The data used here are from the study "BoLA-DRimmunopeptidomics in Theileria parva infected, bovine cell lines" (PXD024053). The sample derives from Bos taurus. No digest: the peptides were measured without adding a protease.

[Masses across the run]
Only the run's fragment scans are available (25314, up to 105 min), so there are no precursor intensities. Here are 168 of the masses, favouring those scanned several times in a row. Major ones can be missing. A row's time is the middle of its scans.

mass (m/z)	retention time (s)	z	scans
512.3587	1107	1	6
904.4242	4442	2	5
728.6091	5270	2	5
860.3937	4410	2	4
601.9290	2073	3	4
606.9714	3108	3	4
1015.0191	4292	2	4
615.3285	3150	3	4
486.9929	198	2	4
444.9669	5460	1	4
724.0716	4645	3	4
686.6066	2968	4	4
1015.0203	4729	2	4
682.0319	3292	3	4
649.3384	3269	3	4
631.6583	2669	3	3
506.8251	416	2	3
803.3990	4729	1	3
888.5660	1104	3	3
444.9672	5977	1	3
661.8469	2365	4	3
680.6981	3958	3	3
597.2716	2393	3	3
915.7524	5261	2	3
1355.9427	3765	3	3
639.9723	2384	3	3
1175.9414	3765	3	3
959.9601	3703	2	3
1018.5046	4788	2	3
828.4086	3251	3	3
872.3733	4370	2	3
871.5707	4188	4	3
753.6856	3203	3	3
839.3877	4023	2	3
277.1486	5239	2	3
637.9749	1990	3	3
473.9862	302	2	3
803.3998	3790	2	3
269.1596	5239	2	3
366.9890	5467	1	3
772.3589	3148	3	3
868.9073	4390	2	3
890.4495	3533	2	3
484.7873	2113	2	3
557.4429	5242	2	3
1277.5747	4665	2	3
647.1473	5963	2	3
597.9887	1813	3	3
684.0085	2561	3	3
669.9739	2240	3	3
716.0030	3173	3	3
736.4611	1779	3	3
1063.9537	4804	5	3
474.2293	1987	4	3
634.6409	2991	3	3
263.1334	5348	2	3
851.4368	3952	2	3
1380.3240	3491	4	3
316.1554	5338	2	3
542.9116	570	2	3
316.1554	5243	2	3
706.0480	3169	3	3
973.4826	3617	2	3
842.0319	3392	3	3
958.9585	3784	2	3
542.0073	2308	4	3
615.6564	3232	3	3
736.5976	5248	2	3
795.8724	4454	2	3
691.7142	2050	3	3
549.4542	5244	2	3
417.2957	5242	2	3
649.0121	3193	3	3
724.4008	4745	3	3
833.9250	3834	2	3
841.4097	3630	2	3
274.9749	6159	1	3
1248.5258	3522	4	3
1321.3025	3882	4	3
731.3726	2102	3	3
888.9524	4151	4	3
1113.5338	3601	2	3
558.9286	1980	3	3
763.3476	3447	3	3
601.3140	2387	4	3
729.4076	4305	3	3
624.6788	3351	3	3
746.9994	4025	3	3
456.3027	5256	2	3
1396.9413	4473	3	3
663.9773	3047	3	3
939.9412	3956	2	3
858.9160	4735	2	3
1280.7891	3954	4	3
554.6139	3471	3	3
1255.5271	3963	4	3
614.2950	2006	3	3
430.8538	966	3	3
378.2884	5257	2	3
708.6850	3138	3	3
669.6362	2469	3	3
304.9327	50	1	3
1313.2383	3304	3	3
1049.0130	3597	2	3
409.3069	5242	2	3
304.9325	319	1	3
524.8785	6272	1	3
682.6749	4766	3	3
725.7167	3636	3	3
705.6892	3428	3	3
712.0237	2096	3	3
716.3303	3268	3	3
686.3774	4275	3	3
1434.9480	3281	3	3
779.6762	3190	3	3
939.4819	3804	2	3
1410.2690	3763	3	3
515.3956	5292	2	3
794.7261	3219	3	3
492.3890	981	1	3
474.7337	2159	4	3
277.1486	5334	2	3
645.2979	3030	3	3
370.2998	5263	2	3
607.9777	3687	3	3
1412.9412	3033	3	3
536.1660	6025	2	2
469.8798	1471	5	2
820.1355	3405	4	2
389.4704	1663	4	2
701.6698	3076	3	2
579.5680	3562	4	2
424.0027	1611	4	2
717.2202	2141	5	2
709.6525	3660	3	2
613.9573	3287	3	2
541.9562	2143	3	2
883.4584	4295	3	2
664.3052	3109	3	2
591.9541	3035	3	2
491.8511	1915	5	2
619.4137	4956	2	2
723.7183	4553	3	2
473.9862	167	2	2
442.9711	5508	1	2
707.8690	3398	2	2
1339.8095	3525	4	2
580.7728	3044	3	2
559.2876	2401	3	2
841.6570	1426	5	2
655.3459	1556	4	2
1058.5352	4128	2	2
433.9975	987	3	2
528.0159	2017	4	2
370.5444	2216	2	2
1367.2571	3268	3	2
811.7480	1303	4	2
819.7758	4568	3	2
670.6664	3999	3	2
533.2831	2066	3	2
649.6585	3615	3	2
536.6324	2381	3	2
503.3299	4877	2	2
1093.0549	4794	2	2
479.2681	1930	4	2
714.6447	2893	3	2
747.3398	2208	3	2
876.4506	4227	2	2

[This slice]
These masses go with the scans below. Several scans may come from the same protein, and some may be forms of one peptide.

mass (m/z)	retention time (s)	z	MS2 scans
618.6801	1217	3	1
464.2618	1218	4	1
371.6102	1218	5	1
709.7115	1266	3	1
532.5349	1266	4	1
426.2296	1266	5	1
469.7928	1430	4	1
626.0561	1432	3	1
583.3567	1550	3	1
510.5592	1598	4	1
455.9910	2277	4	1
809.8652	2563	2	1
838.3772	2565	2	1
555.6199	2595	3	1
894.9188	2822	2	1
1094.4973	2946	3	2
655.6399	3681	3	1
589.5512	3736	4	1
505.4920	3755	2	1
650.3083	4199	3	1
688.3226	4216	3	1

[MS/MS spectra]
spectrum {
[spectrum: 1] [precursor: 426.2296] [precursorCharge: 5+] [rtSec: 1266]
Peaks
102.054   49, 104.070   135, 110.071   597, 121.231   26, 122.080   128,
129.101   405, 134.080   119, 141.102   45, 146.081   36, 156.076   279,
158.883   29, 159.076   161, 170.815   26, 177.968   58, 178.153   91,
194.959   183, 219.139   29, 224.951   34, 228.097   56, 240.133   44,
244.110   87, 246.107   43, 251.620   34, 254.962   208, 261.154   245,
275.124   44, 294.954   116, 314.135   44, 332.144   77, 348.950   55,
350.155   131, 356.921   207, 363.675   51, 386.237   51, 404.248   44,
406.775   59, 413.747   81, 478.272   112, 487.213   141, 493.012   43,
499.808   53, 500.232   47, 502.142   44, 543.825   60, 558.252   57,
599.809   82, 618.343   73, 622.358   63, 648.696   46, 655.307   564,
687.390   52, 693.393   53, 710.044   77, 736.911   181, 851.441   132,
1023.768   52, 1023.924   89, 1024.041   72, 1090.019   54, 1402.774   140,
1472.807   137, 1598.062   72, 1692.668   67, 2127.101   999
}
Candidates:
#1 SADKRSKALKASSAAPAHGHH (90%)
Protein: ATP synthase F(0) complex subunit j, mitochondrial (ATP5MJ, P14790)
Labelled peaks: immonium H = 110.071, y1+ = 156.076, b2+ = 159.076, internal AAP = 240.133, y4++ = 244.110, a3+ = 246.107, y2-H2O+ = 275.124, y3-H2O+ = 332.144, y3+ = 350.155, y7++ = 363.675, y4+ = 487.213, internal PAHGH = 500.232, y5+ = 558.252, b12++ = 622.358, y6+ = 655.307, b15++ = 736.911, b15+ = 1472.807, p+ = 2127.101

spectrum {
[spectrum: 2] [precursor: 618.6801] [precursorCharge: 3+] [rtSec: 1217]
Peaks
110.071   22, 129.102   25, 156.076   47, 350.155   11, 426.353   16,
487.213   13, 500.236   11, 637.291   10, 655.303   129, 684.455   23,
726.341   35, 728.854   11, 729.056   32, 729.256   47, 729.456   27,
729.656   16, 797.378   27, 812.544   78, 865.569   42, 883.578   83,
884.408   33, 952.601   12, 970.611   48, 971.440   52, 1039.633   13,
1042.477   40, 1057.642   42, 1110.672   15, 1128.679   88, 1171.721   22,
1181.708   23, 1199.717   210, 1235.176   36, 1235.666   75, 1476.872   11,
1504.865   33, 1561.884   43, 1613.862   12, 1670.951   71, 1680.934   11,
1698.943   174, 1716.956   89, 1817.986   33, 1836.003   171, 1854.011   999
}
Relative to scan 1, this peptide measures about 273.09 Da lighter. The peaks in common include scan 1's y1+, y3+, y4+ and y6+. Shifted by that mass: scan 1's b15+ to 1199.717 (b12+ here).
Candidates:
#1 KRSKALKASSAAPAHGHH (99%)
Protein: ATP synthase F(0) complex subunit j, mitochondrial (ATP5MJ, P14790)
Labelled peaks: immonium H = 110.071, y1+ = 156.076, y3+ = 350.155, y4+ = 487.213, internal PAHGH = 500.236, y6+ = 655.303, b6+ = 684.455, y7+ = 726.341, y8+ = 797.378, b7+ = 812.544, b8-H2O+ = 865.569, b8+ = 883.578, y9+ = 884.408, b9-H2O+ = 952.601, b9+ = 970.611, y10+ = 971.440, b10-H2O+ = 1039.633, y11+ = 1042.477, b10+ = 1057.642, b11-H2O+ = 1110.672, b11+ = 1128.679, a12+ = 1171.721, b12-H2O+ = 1181.708, b12+ = 1199.717, a15+ = 1476.872, b15+ = 1504.865, b16+ = 1561.884, a17+ = 1670.951, b17-H2O+ = 1680.934, b17+ = 1698.943, p+ = 1854.011

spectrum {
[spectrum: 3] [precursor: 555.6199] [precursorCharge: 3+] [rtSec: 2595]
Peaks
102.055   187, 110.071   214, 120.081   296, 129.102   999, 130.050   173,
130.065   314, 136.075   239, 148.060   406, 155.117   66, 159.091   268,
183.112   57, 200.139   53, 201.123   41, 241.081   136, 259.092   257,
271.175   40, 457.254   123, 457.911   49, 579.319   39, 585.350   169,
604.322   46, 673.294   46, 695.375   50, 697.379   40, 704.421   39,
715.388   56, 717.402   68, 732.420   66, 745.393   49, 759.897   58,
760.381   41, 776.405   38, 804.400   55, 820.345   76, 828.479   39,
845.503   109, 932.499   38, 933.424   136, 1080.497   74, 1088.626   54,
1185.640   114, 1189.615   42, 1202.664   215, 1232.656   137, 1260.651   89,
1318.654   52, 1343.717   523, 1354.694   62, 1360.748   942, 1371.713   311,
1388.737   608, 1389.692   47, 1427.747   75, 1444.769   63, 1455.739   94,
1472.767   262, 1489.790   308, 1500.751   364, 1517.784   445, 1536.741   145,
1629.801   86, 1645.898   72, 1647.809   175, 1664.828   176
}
Candidates:
#1 KAAWKFIKDNWEE (99%)
Protein: Aminopeptidase (NPEPPS, E1BP91)
Labelled peaks: immonium E = 102.055, immonium F = 120.081, y1-H2O+ = 130.050, y1+ = 148.060, immonium W = 159.091, b2-NH3+ = 183.112, b2+ = 200.139, y2-H2O+ = 259.092, b3+ = 271.175, b4+ = 457.254, b5+ = 585.350, a6+ = 704.421, b6-NH3+ = 715.388, b6+ = 732.420, y6+ = 820.345, b7-NH3+ = 828.479, b7+ = 845.503, y7+ = 933.424, y8+ = 1080.497, b9+ = 1088.626, b10-NH3+ = 1185.640, b10+ = 1202.664, a11+ = 1360.748, b11-NH3+ = 1371.713, b11+ = 1388.737, a12+ = 1489.790, b12-NH3+ = 1500.751, b12+ = 1517.784, y12+ = 1536.741, p+ = 1664.828

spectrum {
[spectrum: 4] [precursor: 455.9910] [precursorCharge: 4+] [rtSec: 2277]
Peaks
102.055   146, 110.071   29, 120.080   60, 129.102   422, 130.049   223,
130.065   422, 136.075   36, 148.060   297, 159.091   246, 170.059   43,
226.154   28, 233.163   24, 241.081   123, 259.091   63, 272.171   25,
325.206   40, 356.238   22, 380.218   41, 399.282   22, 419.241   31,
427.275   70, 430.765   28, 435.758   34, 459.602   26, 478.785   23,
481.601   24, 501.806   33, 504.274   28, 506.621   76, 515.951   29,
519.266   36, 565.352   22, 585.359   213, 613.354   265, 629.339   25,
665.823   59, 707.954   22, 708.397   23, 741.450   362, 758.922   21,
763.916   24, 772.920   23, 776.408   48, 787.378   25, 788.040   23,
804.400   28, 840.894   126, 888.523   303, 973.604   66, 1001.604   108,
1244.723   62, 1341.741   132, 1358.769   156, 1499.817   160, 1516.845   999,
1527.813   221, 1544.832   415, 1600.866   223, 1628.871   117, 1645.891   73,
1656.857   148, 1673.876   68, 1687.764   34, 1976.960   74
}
Compared with scan 3, this peptide measures about 156.10 Da heavier. Shared peaks include that scan's y1+. Shifted by that mass: that scan's b2+ to 356.238 (b3+ here), b3+ to 427.275 (b4+ here), b4+ to 613.354 (b5+ here), b5+ to 741.450 (b6+ here), b6+ to 888.523 (b7+ here).
Candidates:
#1 RKAAWKFIKDNWEE (99%)
Protein: Aminopeptidase (NPEPPS, E1BP91)
Labelled peaks: immonium E = 102.055, immonium F = 120.080, y1-H2O+ = 130.049, y1+ = 148.060, immonium W = 159.091, y2-H2O+ = 259.091, b3+ = 356.238, a4+ = 399.282, b4+ = 427.275, b7-H2O++ = 435.758, b9++ = 565.352, a5+ = 585.359, b5+ = 613.354, b6+ = 741.450, b12-H2O++ = 763.916, b12++ = 772.920, b7+ = 888.523, a8+ = 973.604, b8+ = 1001.604, b10+ = 1244.723, b11-NH3+ = 1341.741, b11+ = 1358.769, a12+ = 1516.845, b12-NH3+ = 1527.813, b12+ = 1544.832, a13+ = 1645.891, b13-NH3+ = 1656.857, b13+ = 1673.876

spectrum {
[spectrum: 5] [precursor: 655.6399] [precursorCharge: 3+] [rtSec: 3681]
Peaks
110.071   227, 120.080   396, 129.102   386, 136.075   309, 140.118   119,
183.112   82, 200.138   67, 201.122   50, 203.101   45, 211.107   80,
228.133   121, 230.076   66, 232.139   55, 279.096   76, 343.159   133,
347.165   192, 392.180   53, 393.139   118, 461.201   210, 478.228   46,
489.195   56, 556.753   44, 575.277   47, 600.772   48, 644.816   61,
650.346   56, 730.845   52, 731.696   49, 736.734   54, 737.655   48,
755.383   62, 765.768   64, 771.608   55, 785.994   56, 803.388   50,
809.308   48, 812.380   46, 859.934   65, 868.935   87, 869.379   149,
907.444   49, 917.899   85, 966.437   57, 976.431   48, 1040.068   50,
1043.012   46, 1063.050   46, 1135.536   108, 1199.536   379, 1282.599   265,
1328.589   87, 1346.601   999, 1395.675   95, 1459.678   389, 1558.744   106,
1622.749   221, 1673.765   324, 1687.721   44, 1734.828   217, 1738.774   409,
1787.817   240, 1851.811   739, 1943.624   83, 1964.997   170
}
Candidates:
#1 LNDYIFSFDKM[Oxidation]LDDRG (99%)
Protein: Arginine--tRNA ligase, cytoplasmic (RARS1, A7YW98)
Labelled peaks: immonium F = 120.080, immonium Y = 136.075, a2+ = 200.138, b2-NH3+ = 211.107, b2+ = 228.133, internal ND = 230.076, y2+ = 232.139, internal DY = 279.096, b3+ = 343.159, y3+ = 347.165, internal DYI = 392.180, internal NDY = 393.139, internal SFDK = 478.228, b4-NH3+ = 489.195, y9++ = 556.753, y5+ = 575.277, y14++ = 869.379, y15-NH3++ = 917.899, y10-CH4SO+ = 1135.536, y10+ = 1199.536, y11-CH4SO+ = 1282.599, y11-H2O+ = 1328.589, y11+ = 1346.601, y12-CH4SO+ = 1395.675, y12+ = 1459.678, y13-CH4SO+ = 1558.744, y13+ = 1622.749, y14-CH4SO+ = 1673.765, y15-CH4SO+ = 1787.817, y15+ = 1851.811

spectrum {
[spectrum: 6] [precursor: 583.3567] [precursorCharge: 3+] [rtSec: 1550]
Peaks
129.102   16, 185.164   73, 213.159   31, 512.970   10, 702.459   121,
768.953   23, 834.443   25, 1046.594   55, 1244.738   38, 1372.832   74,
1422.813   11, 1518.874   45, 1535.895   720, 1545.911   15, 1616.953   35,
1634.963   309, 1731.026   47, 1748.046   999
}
Candidates:
#1 IVYKIRSADKRSKAL (99%)
Protein: ATP synthase F(0) complex subunit j, mitochondrial (ATP5MJ, P14790)
Labelled peaks: a2+ = 185.164, b2+ = 213.159, y6+ = 702.459, b9+ = 1046.594, y11+ = 1244.738, y12+ = 1372.832, y13-NH3+ = 1518.874, y13+ = 1535.895, b13+ = 1545.911, b14+ = 1616.953, y14+ = 1634.963, p+ = 1748.046

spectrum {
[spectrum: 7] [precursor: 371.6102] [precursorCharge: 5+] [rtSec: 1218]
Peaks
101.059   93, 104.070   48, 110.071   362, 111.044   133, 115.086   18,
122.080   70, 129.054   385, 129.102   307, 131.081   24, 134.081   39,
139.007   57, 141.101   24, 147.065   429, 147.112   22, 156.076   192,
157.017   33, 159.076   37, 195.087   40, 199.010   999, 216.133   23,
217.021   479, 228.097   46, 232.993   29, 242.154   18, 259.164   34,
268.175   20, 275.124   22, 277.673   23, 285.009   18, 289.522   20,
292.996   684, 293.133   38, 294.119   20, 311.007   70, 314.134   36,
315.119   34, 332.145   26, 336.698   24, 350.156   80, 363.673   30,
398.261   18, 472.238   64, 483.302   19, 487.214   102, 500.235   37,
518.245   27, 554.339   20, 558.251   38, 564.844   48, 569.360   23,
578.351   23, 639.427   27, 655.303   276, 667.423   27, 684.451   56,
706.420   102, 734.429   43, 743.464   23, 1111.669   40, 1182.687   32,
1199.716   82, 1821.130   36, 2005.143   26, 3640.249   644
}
Same neutral mass as scan 2, in a different charge state and at about the same time. The peaks in common include scan 2's b6+, b12+, y1+, y3+, y4+ and y6+.
Candidates:
#1 KRSKALKASSAAPAHGHH (90%)
Protein: ATP synthase F(0) complex subunit j, mitochondrial (ATP5MJ, P14790)
Labelled peaks: immonium H = 110.071, y1+ = 156.076, b4-NH3++ = 242.154, b2-NH3+ = 268.175, y2-H2O+ = 275.124, b5-NH3++ = 277.673, y2+ = 293.133, y3-H2O+ = 332.145, y3+ = 350.156, y7++ = 363.673, b7-NH3++ = 398.261, b4-NH3+ = 483.302, y4+ = 487.214, internal PAHGH = 500.235, b5-NH3+ = 554.339, y5+ = 558.251, b11++ = 564.844, y6+ = 655.303, b6-NH3+ = 667.423, b6+ = 684.451, b12-NH3+ = 1182.687, b12+ = 1199.716

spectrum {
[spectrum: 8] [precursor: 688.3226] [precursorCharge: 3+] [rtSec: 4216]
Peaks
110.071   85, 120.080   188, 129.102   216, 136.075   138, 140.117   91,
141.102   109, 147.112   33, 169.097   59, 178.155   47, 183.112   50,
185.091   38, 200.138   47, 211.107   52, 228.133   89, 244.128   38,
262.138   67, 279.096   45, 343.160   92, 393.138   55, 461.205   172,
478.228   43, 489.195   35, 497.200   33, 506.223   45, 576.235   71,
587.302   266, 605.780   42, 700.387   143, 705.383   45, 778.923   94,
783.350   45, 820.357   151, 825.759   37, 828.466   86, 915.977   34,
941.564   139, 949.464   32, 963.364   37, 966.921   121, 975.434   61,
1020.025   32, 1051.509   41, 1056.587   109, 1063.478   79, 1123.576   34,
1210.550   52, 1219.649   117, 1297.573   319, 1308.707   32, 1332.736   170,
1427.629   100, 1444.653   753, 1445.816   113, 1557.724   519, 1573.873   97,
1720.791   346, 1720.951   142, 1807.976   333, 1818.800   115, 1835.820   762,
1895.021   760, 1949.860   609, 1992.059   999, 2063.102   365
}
Relative to scan 5, the neutral mass is about 98.05 Da heavier. Shared peaks include that scan's b2+ and b3+. Moved by the same mass, divided by the ion's charge: scan 5's y9++ to 605.780 (y10++ here), y10+ to 1297.573 (y11+ here), y11+ to 1444.653 (y12+ here), y12+ to 1557.724 (y13+ here), y13+ to 1720.791 (y14+ here).
Candidates:
#1 LNDYIFSFDKMLDDRGN (99%)
Protein: Arginine--tRNA ligase, cytoplasmic (RARS1, A7YW98)
Labelled peaks: immonium F = 120.080, immonium Y = 136.075, a2+ = 200.138, b2-NH3+ = 211.107, b2+ = 228.133, internal DK = 244.128, internal DY = 279.096, b3+ = 343.160, internal NDY = 393.138, y4+ = 461.205, a4+ = 478.228, b4-NH3+ = 489.195, internal FSFD = 497.200, b4+ = 506.223, y5+ = 576.235, y10++ = 605.780, y7+ = 820.357, y16-NH3++ = 966.921, y16++ = 975.434, y9+ = 1063.478, y10+ = 1210.550, y11+ = 1297.573, y12-NH3+ = 1427.629, y12+ = 1444.653, y13+ = 1557.724, y14+ = 1720.791, y15-NH3+ = 1818.800, y15+ = 1835.820, y16+ = 1949.860
Probably co-isolated: APSSFQLLYDLKLPVEDK, 3+, precursor 688.37. Ions: y1+ = 147.112, b2+ = 169.097, y2+ = 262.138, y5+ = 587.302, y6+ = 700.387, y8+ = 941.564, y9+ = 1056.587, y10+ = 1219.649, y11+ = 1332.736, y12+ = 1445.816, y13+ = 1573.873, y14+ = 1720.951, y15+ = 1807.976, y17+ = 1992.059

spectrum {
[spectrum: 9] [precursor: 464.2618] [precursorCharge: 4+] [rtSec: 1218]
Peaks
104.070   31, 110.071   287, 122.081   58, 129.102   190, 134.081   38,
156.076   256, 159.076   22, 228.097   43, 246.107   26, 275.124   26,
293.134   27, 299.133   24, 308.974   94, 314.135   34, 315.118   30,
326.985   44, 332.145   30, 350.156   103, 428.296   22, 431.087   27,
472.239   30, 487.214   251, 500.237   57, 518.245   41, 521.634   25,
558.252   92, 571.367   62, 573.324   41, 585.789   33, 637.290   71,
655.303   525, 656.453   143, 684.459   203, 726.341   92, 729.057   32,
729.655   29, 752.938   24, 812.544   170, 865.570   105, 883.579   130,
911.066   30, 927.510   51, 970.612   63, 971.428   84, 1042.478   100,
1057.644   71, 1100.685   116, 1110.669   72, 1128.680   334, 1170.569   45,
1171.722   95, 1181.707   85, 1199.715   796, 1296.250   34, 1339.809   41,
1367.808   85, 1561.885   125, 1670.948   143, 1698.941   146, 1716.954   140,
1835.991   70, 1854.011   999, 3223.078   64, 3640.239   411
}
The same neutral mass as scan 2, in a different charge state and at about the same time. The peaks in common include that scan's b16+, b17+, y1+, y3+, y4+, y6+, y7+ and y11+.
Candidates:
#1 KRSKALKASSAAPAHGHH (99%)
Protein: ATP synthase F(0) complex subunit j, mitochondrial (ATP5MJ, P14790)
Labelled peaks: immonium H = 110.071, y1+ = 156.076, internal AS = 159.076, internal ASS-H2O = 228.097, internal ASS = 246.107, y2-H2O+ = 275.124, y2+ = 293.134, y3-H2O+ = 332.145, y3+ = 350.156, y4+ = 487.214, internal PAHGH = 500.237, y5+ = 558.252, b5+ = 571.367, y12++ = 585.789, y6+ = 655.303, y7+ = 726.341, b15++ = 752.938, b7+ = 812.544, b8-H2O+ = 865.570, b8+ = 883.579, p++ = 927.510, b9+ = 970.612, y11+ = 1042.478, b10+ = 1057.644, a11+ = 1100.685, b11-H2O+ = 1110.669, b11+ = 1128.680, y12+ = 1170.569, a12+ = 1171.722, b12-H2O+ = 1181.707, b12+ = 1199.715, a14+ = 1339.809, b14+ = 1367.808, b16+ = 1561.885, a17+ = 1670.948, b17+ = 1698.941, p+ = 1854.011

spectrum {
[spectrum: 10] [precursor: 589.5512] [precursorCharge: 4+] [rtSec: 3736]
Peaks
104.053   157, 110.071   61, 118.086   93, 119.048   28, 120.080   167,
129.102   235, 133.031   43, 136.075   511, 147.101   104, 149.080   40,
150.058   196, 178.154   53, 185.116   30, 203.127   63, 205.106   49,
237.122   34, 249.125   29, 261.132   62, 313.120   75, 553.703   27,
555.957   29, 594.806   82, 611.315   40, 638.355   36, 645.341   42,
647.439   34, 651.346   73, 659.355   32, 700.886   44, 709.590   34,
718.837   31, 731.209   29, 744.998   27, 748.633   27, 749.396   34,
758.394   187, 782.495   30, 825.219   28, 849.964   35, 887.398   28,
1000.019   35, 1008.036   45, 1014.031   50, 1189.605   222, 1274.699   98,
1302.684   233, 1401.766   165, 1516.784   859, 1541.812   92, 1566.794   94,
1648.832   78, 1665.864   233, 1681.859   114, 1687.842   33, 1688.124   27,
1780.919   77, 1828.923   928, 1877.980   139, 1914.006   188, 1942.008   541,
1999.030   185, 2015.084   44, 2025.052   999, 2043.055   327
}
Candidates:
#1 FPDLHRTIVSERDVYLTYM (90%)
Protein: TraB domain-containing protein (TRABD, Q58DF3)
Labelled peaks: immonium M = 104.053, immonium H = 110.071, immonium F = 120.080, immonium Y = 136.075, y1+ = 150.058, y2+ = 313.120, b14+++ = 555.957, b13+ = 1566.794, b14-NH3+ = 1648.832, b14+ = 1665.864, b15+ = 1828.923, a16+ = 1914.006, b16+ = 1942.008, b17-H2O+ = 2025.052, b17+ = 2043.055

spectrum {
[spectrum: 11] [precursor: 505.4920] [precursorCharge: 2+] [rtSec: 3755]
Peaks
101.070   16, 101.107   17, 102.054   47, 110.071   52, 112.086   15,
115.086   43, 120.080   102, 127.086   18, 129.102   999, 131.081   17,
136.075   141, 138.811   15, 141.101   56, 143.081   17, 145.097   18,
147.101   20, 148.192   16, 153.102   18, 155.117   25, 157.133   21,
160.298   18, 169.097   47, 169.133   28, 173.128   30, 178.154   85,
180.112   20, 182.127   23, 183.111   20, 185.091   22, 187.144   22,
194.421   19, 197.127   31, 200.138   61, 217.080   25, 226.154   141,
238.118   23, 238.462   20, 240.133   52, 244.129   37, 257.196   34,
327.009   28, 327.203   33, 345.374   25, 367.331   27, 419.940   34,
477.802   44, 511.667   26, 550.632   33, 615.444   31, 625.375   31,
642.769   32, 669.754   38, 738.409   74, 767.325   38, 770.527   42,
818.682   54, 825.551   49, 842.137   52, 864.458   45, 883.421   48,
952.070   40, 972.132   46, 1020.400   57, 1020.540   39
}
Candidates: unknown

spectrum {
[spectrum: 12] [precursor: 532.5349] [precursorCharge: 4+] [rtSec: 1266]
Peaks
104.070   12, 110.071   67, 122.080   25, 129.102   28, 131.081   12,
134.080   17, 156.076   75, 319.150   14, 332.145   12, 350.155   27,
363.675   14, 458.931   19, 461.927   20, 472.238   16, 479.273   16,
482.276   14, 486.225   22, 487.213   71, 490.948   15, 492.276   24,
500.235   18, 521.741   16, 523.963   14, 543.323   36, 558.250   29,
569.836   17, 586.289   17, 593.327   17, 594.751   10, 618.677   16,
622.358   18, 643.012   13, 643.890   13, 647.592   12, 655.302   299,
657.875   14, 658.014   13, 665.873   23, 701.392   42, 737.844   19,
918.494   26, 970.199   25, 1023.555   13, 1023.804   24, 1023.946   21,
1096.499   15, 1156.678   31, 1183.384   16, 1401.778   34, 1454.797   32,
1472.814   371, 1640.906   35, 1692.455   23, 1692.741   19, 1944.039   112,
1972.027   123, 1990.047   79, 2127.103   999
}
Same neutral mass as scan 1, at another charge and at about the same time. The peaks in common include that scan's b12++, b15+, y1+, y3+, y4+, y5+, y6+ and y7++.
Candidates:
#1 SADKRSKALKASSAAPAHGHH (99%)
Protein: ATP synthase F(0) complex subunit j, mitochondrial (ATP5MJ, P14790)
Labelled peaks: immonium H = 110.071, a2+ = 131.081, y1+ = 156.076, y3-H2O+ = 332.145, y3+ = 350.155, y7++ = 363.675, b9++ = 479.273, y10++ = 486.225, y4+ = 487.213, internal PAHGH = 500.235, y11++ = 521.741, b16+++ = 523.963, b10++ = 543.323, y5+ = 558.250, b11-H2O++ = 569.836, b18+++ = 593.327, y18+++ = 618.677, b12++ = 622.358, y6+ = 655.302, b20+++ = 658.014, b13++ = 665.873, b14++ = 701.392, y18-H2O++ = 918.494, b11+ = 1156.678, b14+ = 1401.778, b15-H2O+ = 1454.797, b15+ = 1472.814, b17+ = 1640.906, a20+ = 1944.039, b20+ = 1972.027, p+ = 2127.103

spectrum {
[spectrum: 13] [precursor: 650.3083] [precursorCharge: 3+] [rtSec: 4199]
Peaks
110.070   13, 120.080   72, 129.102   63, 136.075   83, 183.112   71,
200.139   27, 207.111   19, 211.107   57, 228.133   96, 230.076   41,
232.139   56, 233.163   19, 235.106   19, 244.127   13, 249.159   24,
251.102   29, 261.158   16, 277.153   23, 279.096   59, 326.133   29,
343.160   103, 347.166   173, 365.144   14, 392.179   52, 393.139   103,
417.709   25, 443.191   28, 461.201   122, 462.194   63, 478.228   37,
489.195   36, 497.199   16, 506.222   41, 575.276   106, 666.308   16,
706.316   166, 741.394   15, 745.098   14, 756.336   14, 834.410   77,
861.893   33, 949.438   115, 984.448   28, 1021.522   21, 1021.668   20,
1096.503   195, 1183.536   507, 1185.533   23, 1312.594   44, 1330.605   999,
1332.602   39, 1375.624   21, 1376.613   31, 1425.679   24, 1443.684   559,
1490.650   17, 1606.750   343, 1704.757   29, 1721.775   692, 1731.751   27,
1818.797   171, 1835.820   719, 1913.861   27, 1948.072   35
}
Compared with scan 5, this peptide measures about 15.99 Da lighter. Recurring here: that scan's b2+, b3+, y2+, y3+ and y5+. Moved by the same mass: scan 5's y10+ to 1183.536, y11+ to 1330.605, y12+ to 1443.684, y13+ to 1606.750, y15+ to 1835.820.
Candidates:
#1 LNDYIFSFDKMLDDRG (99%)
Protein: Arginine--tRNA ligase, cytoplasmic (RARS1, A7YW98)
Labelled peaks: immonium F = 120.080, immonium Y = 136.075, a2+ = 200.139, internal FS-CO = 207.111, b2-NH3+ = 211.107, b2+ = 228.133, internal ND = 230.076, y2+ = 232.139, internal IF-CO = 233.163, internal FS = 235.106, internal DK = 244.127, internal YI-CO = 249.159, internal DY-CO = 251.102, internal IF = 261.158, internal YI = 277.153, internal DY = 279.096, b3-NH3+ = 326.133, b3+ = 343.160, y3+ = 347.166, internal DYI = 392.179, internal NDY = 393.139, y7++ = 417.709, y4+ = 462.194, a4+ = 478.228, b4-NH3+ = 489.195, internal FSFD = 497.199, b4+ = 506.222, y5+ = 575.276, y6+ = 706.316, y7+ = 834.410, y8+ = 949.438, y9+ = 1096.503, y10+ = 1183.536, y11-H2O+ = 1312.594, y11+ = 1330.605, y12-H2O+ = 1425.679, y12+ = 1443.684, y13+ = 1606.750, y14-NH3+ = 1704.757, y14+ = 1721.775, y15-NH3+ = 1818.797, y15+ = 1835.820

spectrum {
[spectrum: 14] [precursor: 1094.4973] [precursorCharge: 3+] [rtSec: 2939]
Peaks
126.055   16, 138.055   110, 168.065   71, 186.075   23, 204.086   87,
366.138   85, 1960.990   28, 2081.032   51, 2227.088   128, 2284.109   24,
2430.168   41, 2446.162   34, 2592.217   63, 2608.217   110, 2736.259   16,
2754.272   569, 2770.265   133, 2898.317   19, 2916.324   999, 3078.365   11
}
Candidates: not identified

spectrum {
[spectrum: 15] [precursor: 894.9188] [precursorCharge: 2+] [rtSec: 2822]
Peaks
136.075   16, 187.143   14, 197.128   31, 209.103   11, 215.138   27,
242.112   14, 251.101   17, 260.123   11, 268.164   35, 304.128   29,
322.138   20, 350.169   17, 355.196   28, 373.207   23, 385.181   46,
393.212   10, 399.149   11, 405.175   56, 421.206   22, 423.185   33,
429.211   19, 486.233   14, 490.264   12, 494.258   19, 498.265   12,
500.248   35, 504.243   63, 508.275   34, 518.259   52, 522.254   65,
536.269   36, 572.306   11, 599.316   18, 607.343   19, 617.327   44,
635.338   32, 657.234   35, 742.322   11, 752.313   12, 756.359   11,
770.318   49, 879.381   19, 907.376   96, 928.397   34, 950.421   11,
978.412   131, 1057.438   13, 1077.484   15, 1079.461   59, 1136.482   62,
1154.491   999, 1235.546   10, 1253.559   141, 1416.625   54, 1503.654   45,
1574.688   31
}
Candidates:
#1 ITASYVPEGDEEIHATG (99%)
Protein: Aminopeptidase (NPEPPS, E1BP91)
Labelled peaks: immonium Y = 136.075, a2+ = 187.143, b2-H2O+ = 197.128, internal HA = 209.103, b2+ = 215.138, internal TAS-H2O = 242.112, internal SY = 251.101, internal TAS = 260.123, b3-H2O+ = 268.164, internal ASY-H2O = 304.128, internal ASY = 322.138, internal SYV = 350.169, b4-H2O+ = 355.196, b4+ = 373.207, y4+ = 385.181, internal PEGD = 399.149, internal ASYV = 421.206, internal TASY = 423.185, y5+ = 498.265, a5+ = 508.275, b5-H2O+ = 518.259, b5+ = 536.269, a6+ = 607.343, b6-H2O+ = 617.327, b6+ = 635.338, internal PEGDEE = 657.234, y9+ = 928.397, y10+ = 1057.438, y11-H2O+ = 1136.482, y11+ = 1154.491, y12-H2O+ = 1235.546, y12+ = 1253.559, y13+ = 1416.625, y14+ = 1503.654, y15+ = 1574.688

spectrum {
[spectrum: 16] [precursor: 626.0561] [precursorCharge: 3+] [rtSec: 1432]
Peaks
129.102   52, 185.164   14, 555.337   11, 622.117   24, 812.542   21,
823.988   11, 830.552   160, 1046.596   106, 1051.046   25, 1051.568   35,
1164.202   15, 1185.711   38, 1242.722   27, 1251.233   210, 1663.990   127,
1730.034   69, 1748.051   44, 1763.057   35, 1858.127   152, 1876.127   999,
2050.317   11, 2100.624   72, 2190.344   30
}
Against scan 6, the neutral mass is about 128.10 Da heavier. The peaks in common include that scan's b9+. Moved by the same mass: that scan's y6+ to 830.552 (y7+ here), y13+ to 1663.990 (y14+ here), y14+ to 1763.057 (y15+ here).
Candidates:
#1 IVYKIRSADKRSKALK (90%)
Protein: ATP synthase F(0) complex subunit j, mitochondrial (ATP5MJ, P14790)
Labelled peaks: y1-H2O+ = 129.102, a2+ = 185.164, y14+++ = 555.337, y7-H2O+ = 812.542, y14-NH3++ = 823.988, y7+ = 830.552, b9+ = 1046.596, y11-NH3+ = 1242.722, y14+ = 1663.990, b15+ = 1730.034, y15+ = 1763.057

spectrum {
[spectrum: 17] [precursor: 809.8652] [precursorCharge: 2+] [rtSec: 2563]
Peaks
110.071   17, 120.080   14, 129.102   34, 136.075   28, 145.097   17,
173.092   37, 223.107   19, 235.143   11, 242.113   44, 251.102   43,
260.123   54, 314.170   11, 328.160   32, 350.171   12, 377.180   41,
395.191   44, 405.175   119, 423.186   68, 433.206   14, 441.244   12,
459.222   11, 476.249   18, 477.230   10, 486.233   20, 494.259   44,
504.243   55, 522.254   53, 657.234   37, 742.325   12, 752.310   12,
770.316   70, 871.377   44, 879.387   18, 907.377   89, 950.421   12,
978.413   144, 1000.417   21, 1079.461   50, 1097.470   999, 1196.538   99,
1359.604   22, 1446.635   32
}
Candidates:
#1 TASYVPEGDEEIHAT (99%)
Protein: Aminopeptidase (NPEPPS, E1BP91)
Labelled peaks: immonium H = 110.071, immonium Y = 136.075, a2+ = 145.097, b2+ = 173.092, internal SY-CO = 223.107, b3-H2O+ = 242.113, internal SY = 251.102, b3+ = 260.123, y3+ = 328.160, internal SYV = 350.171, a4+ = 395.191, b4-H2O+ = 405.175, b4+ = 423.186, y4+ = 441.244, a5+ = 494.259, b5-H2O+ = 504.243, b5+ = 522.254, internal PEGDEE = 657.234, y8+ = 871.377, y9+ = 1000.417, y10-H2O+ = 1079.461, y10+ = 1097.470, y11+ = 1196.538, y12+ = 1359.604, y13+ = 1446.635

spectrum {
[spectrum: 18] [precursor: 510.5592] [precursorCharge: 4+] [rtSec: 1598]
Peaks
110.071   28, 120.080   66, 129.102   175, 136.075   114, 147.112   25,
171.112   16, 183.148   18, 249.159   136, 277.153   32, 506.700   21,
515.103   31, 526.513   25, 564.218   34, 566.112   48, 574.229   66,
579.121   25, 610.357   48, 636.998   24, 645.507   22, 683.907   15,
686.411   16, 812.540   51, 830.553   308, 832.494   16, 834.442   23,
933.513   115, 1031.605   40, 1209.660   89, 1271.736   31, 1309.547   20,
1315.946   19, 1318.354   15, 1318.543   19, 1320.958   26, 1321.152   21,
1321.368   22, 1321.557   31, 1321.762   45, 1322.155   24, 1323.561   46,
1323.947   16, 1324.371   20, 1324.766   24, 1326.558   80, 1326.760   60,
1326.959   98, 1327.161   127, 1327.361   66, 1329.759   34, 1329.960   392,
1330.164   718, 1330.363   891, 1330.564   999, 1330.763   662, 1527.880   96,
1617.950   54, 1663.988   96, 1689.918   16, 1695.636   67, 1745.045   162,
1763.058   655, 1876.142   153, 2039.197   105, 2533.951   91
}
Against scan 16, this peptide measures about 163.06 Da heavier. Shared peaks include scan 16's y7+, y14+ and y15+. Shifted by that mass: that scan's b9+ to 1209.660 (b10+ here).
Candidates:
#1 YIVYKIRSADKRSKALK (90%)
Protein: ATP synthase F(0) complex subunit j, mitochondrial (ATP5MJ, P14790)
Labelled peaks: y1-H2O+ = 129.102, immonium Y = 136.075, y1+ = 147.112, a2+ = 249.159, b2+ = 277.153, y7-H2O+ = 812.540, y7+ = 830.553, y14++ = 832.494, b10+ = 1209.660, y14+ = 1663.988, y15-H2O+ = 1745.045, y15+ = 1763.058, y16+ = 1876.142, p+ = 2039.197

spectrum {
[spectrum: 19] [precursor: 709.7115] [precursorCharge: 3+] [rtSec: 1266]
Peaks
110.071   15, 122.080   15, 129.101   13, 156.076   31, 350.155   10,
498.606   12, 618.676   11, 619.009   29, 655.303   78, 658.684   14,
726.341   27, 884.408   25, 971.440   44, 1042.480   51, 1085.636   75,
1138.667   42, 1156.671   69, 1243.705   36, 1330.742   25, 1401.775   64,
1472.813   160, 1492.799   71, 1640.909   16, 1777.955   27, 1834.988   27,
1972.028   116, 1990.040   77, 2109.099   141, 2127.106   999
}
Same neutral mass as scan 1, at another charge and at about the same time. The peaks in common include that scan's b15+, y1+, y3+ and y6+.
Candidates:
#1 SADKRSKALKASSAAPAHGHH (99%)
Protein: ATP synthase F(0) complex subunit j, mitochondrial (ATP5MJ, P14790)
Labelled peaks: immonium H = 110.071, y1+ = 156.076, y3+ = 350.155, y18+++ = 618.676, y6+ = 655.303, y7+ = 726.341, y9+ = 884.408, y10+ = 971.440, y11+ = 1042.480, b10+ = 1085.636, b11-H2O+ = 1138.667, b11+ = 1156.671, b12+ = 1243.705, b13+ = 1330.742, b14+ = 1401.775, b15+ = 1472.813, b17+ = 1640.909, b18+ = 1777.955, b19+ = 1834.988, b20+ = 1972.028, p+ = 2127.106

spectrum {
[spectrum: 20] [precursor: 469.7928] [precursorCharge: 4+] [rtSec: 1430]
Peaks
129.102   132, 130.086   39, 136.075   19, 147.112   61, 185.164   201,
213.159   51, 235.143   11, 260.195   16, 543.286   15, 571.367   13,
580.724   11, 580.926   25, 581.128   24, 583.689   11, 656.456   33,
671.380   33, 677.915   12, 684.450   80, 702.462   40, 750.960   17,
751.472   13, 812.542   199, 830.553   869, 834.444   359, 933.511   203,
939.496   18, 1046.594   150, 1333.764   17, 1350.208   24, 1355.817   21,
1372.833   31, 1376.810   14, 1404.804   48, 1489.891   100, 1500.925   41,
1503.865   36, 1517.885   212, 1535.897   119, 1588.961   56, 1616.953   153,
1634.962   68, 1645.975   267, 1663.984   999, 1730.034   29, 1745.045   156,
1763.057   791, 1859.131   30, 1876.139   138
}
The same neutral mass as scan 16, in a different charge state and at about the same time. The peaks in common include that scan's b9+, b15+, y7+, y14+ and y15+.
Candidates:
#1 IVYKIRSADKRSKALK (99%)
Protein: ATP synthase F(0) complex subunit j, mitochondrial (ATP5MJ, P14790)
Labelled peaks: y1-H2O+ = 129.102, y1-NH3+ = 130.086, immonium Y = 136.075, y1+ = 147.112, a2+ = 185.164, b2+ = 213.159, y2+ = 260.195, y12-H2O++ = 677.915, y6-H2O+ = 684.450, y6+ = 702.462, y13++ = 750.960, y7-H2O+ = 812.542, y7+ = 830.553, b9+ = 1046.594, y12-NH3+ = 1355.817, y12+ = 1372.833, y13+ = 1500.925, a14+ = 1588.961, b14+ = 1616.953, y14-H2O+ = 1645.975, y14+ = 1663.984, b15+ = 1730.034, y15-H2O+ = 1745.045, y15+ = 1763.057, p+ = 1876.139

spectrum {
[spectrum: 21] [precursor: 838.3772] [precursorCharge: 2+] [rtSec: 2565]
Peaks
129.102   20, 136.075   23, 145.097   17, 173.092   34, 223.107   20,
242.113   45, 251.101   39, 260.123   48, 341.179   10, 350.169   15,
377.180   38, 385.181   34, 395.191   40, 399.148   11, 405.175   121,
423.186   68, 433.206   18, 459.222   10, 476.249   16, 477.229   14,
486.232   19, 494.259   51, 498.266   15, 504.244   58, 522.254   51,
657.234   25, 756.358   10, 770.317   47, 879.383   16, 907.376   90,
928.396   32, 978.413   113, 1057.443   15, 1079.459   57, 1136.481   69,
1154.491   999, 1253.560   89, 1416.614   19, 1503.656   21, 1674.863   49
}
Relative to scan 17, this peptide measures about 57.02 Da heavier. Recurring here: scan 17's b2+, b3+, b4+ and b5+. Shifted by that mass: that scan's y3+ to 385.181 (y4+ here), y4+ to 498.266 (y5+ here), y8+ to 928.396 (y9+ here), y9+ to 1057.443 (y10+ here), y10+ to 1154.491 (y11+ here).
Candidates:
#1 TASYVPEGDEEIHATG (99%)
Protein: Aminopeptidase (NPEPPS, E1BP91)
Labelled peaks: immonium Y = 136.075, a2+ = 145.097, b2+ = 173.092, internal SY-CO = 223.107, b3-H2O+ = 242.113, internal SY = 251.101, b3+ = 260.123, internal SYV = 350.169, y4+ = 385.181, a4+ = 395.191, internal PEGD = 399.148, b4-H2O+ = 405.175, b4+ = 423.186, a5+ = 494.259, y5+ = 498.266, b5-H2O+ = 504.244, b5+ = 522.254, internal PEGDEE = 657.234, y9+ = 928.396, y10+ = 1057.443, y11-H2O+ = 1136.481, y11+ = 1154.491, y12+ = 1253.560, y13+ = 1416.614, y14+ = 1503.656

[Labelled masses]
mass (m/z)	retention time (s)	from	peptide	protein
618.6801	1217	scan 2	KRSKALKASSAAPAHGHH	ATP5MJ
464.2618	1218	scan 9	KRSKALKASSAAPAHGHH	ATP5MJ
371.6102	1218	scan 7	KRSKALKASSAAPAHGHH	ATP5MJ
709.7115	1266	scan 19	SADKRSKALKASSAAPAHGHH	ATP5MJ
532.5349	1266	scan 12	SADKRSKALKASSAAPAHGHH	ATP5MJ
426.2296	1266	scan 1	SADKRSKALKASSAAPAHGHH	ATP5MJ
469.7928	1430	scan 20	IVYKIRSADKRSKALK	ATP5MJ
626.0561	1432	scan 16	IVYKIRSADKRSKALK	ATP5MJ
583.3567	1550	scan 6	IVYKIRSADKRSKAL	ATP5MJ
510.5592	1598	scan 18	YIVYKIRSADKRSKALK	ATP5MJ
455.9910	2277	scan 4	RKAAWKFIKDNWEE	NPEPPS
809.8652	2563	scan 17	TASYVPEGDEEIHAT	NPEPPS
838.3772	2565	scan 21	TASYVPEGDEEIHATG	NPEPPS
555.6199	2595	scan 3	KAAWKFIKDNWEE	NPEPPS
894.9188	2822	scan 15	ITASYVPEGDEEIHATG	NPEPPS
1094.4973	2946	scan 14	no label	-
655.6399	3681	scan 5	LNDYIFSFDKM[Oxidation]LDDRG	RARS1
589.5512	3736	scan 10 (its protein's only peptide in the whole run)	FPDLHRTIVSERDVYLTYM	TRABD (rests on one peptide)
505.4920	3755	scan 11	no label	-
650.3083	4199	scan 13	LNDYIFSFDKMLDDRG	RARS1
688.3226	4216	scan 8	LNDYIFSFDKMLDDRGN	RARS1

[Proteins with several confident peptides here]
- Scans 1, 2, 6, 7, 9, 12, 16, 18, 19 and 20: 5 peptides of ATP synthase F(0) complex subunit j, mitochondrial (ATP5MJ, P14790). These scans cover residues 33-60 of its 60 residues.
- Scans 3, 4, 15, 17 and 21: 5 peptides of Aminopeptidase (NPEPPS, E1BP91). These scans cover residues 105-121 and 826-839 of its 921 residues.
- Scans 5, 8 and 13: 2 peptides of Arginine--tRNA ligase, cytoplasmic (RARS1, A7YW98). These scans cover residues 513-529 of its 660 residues.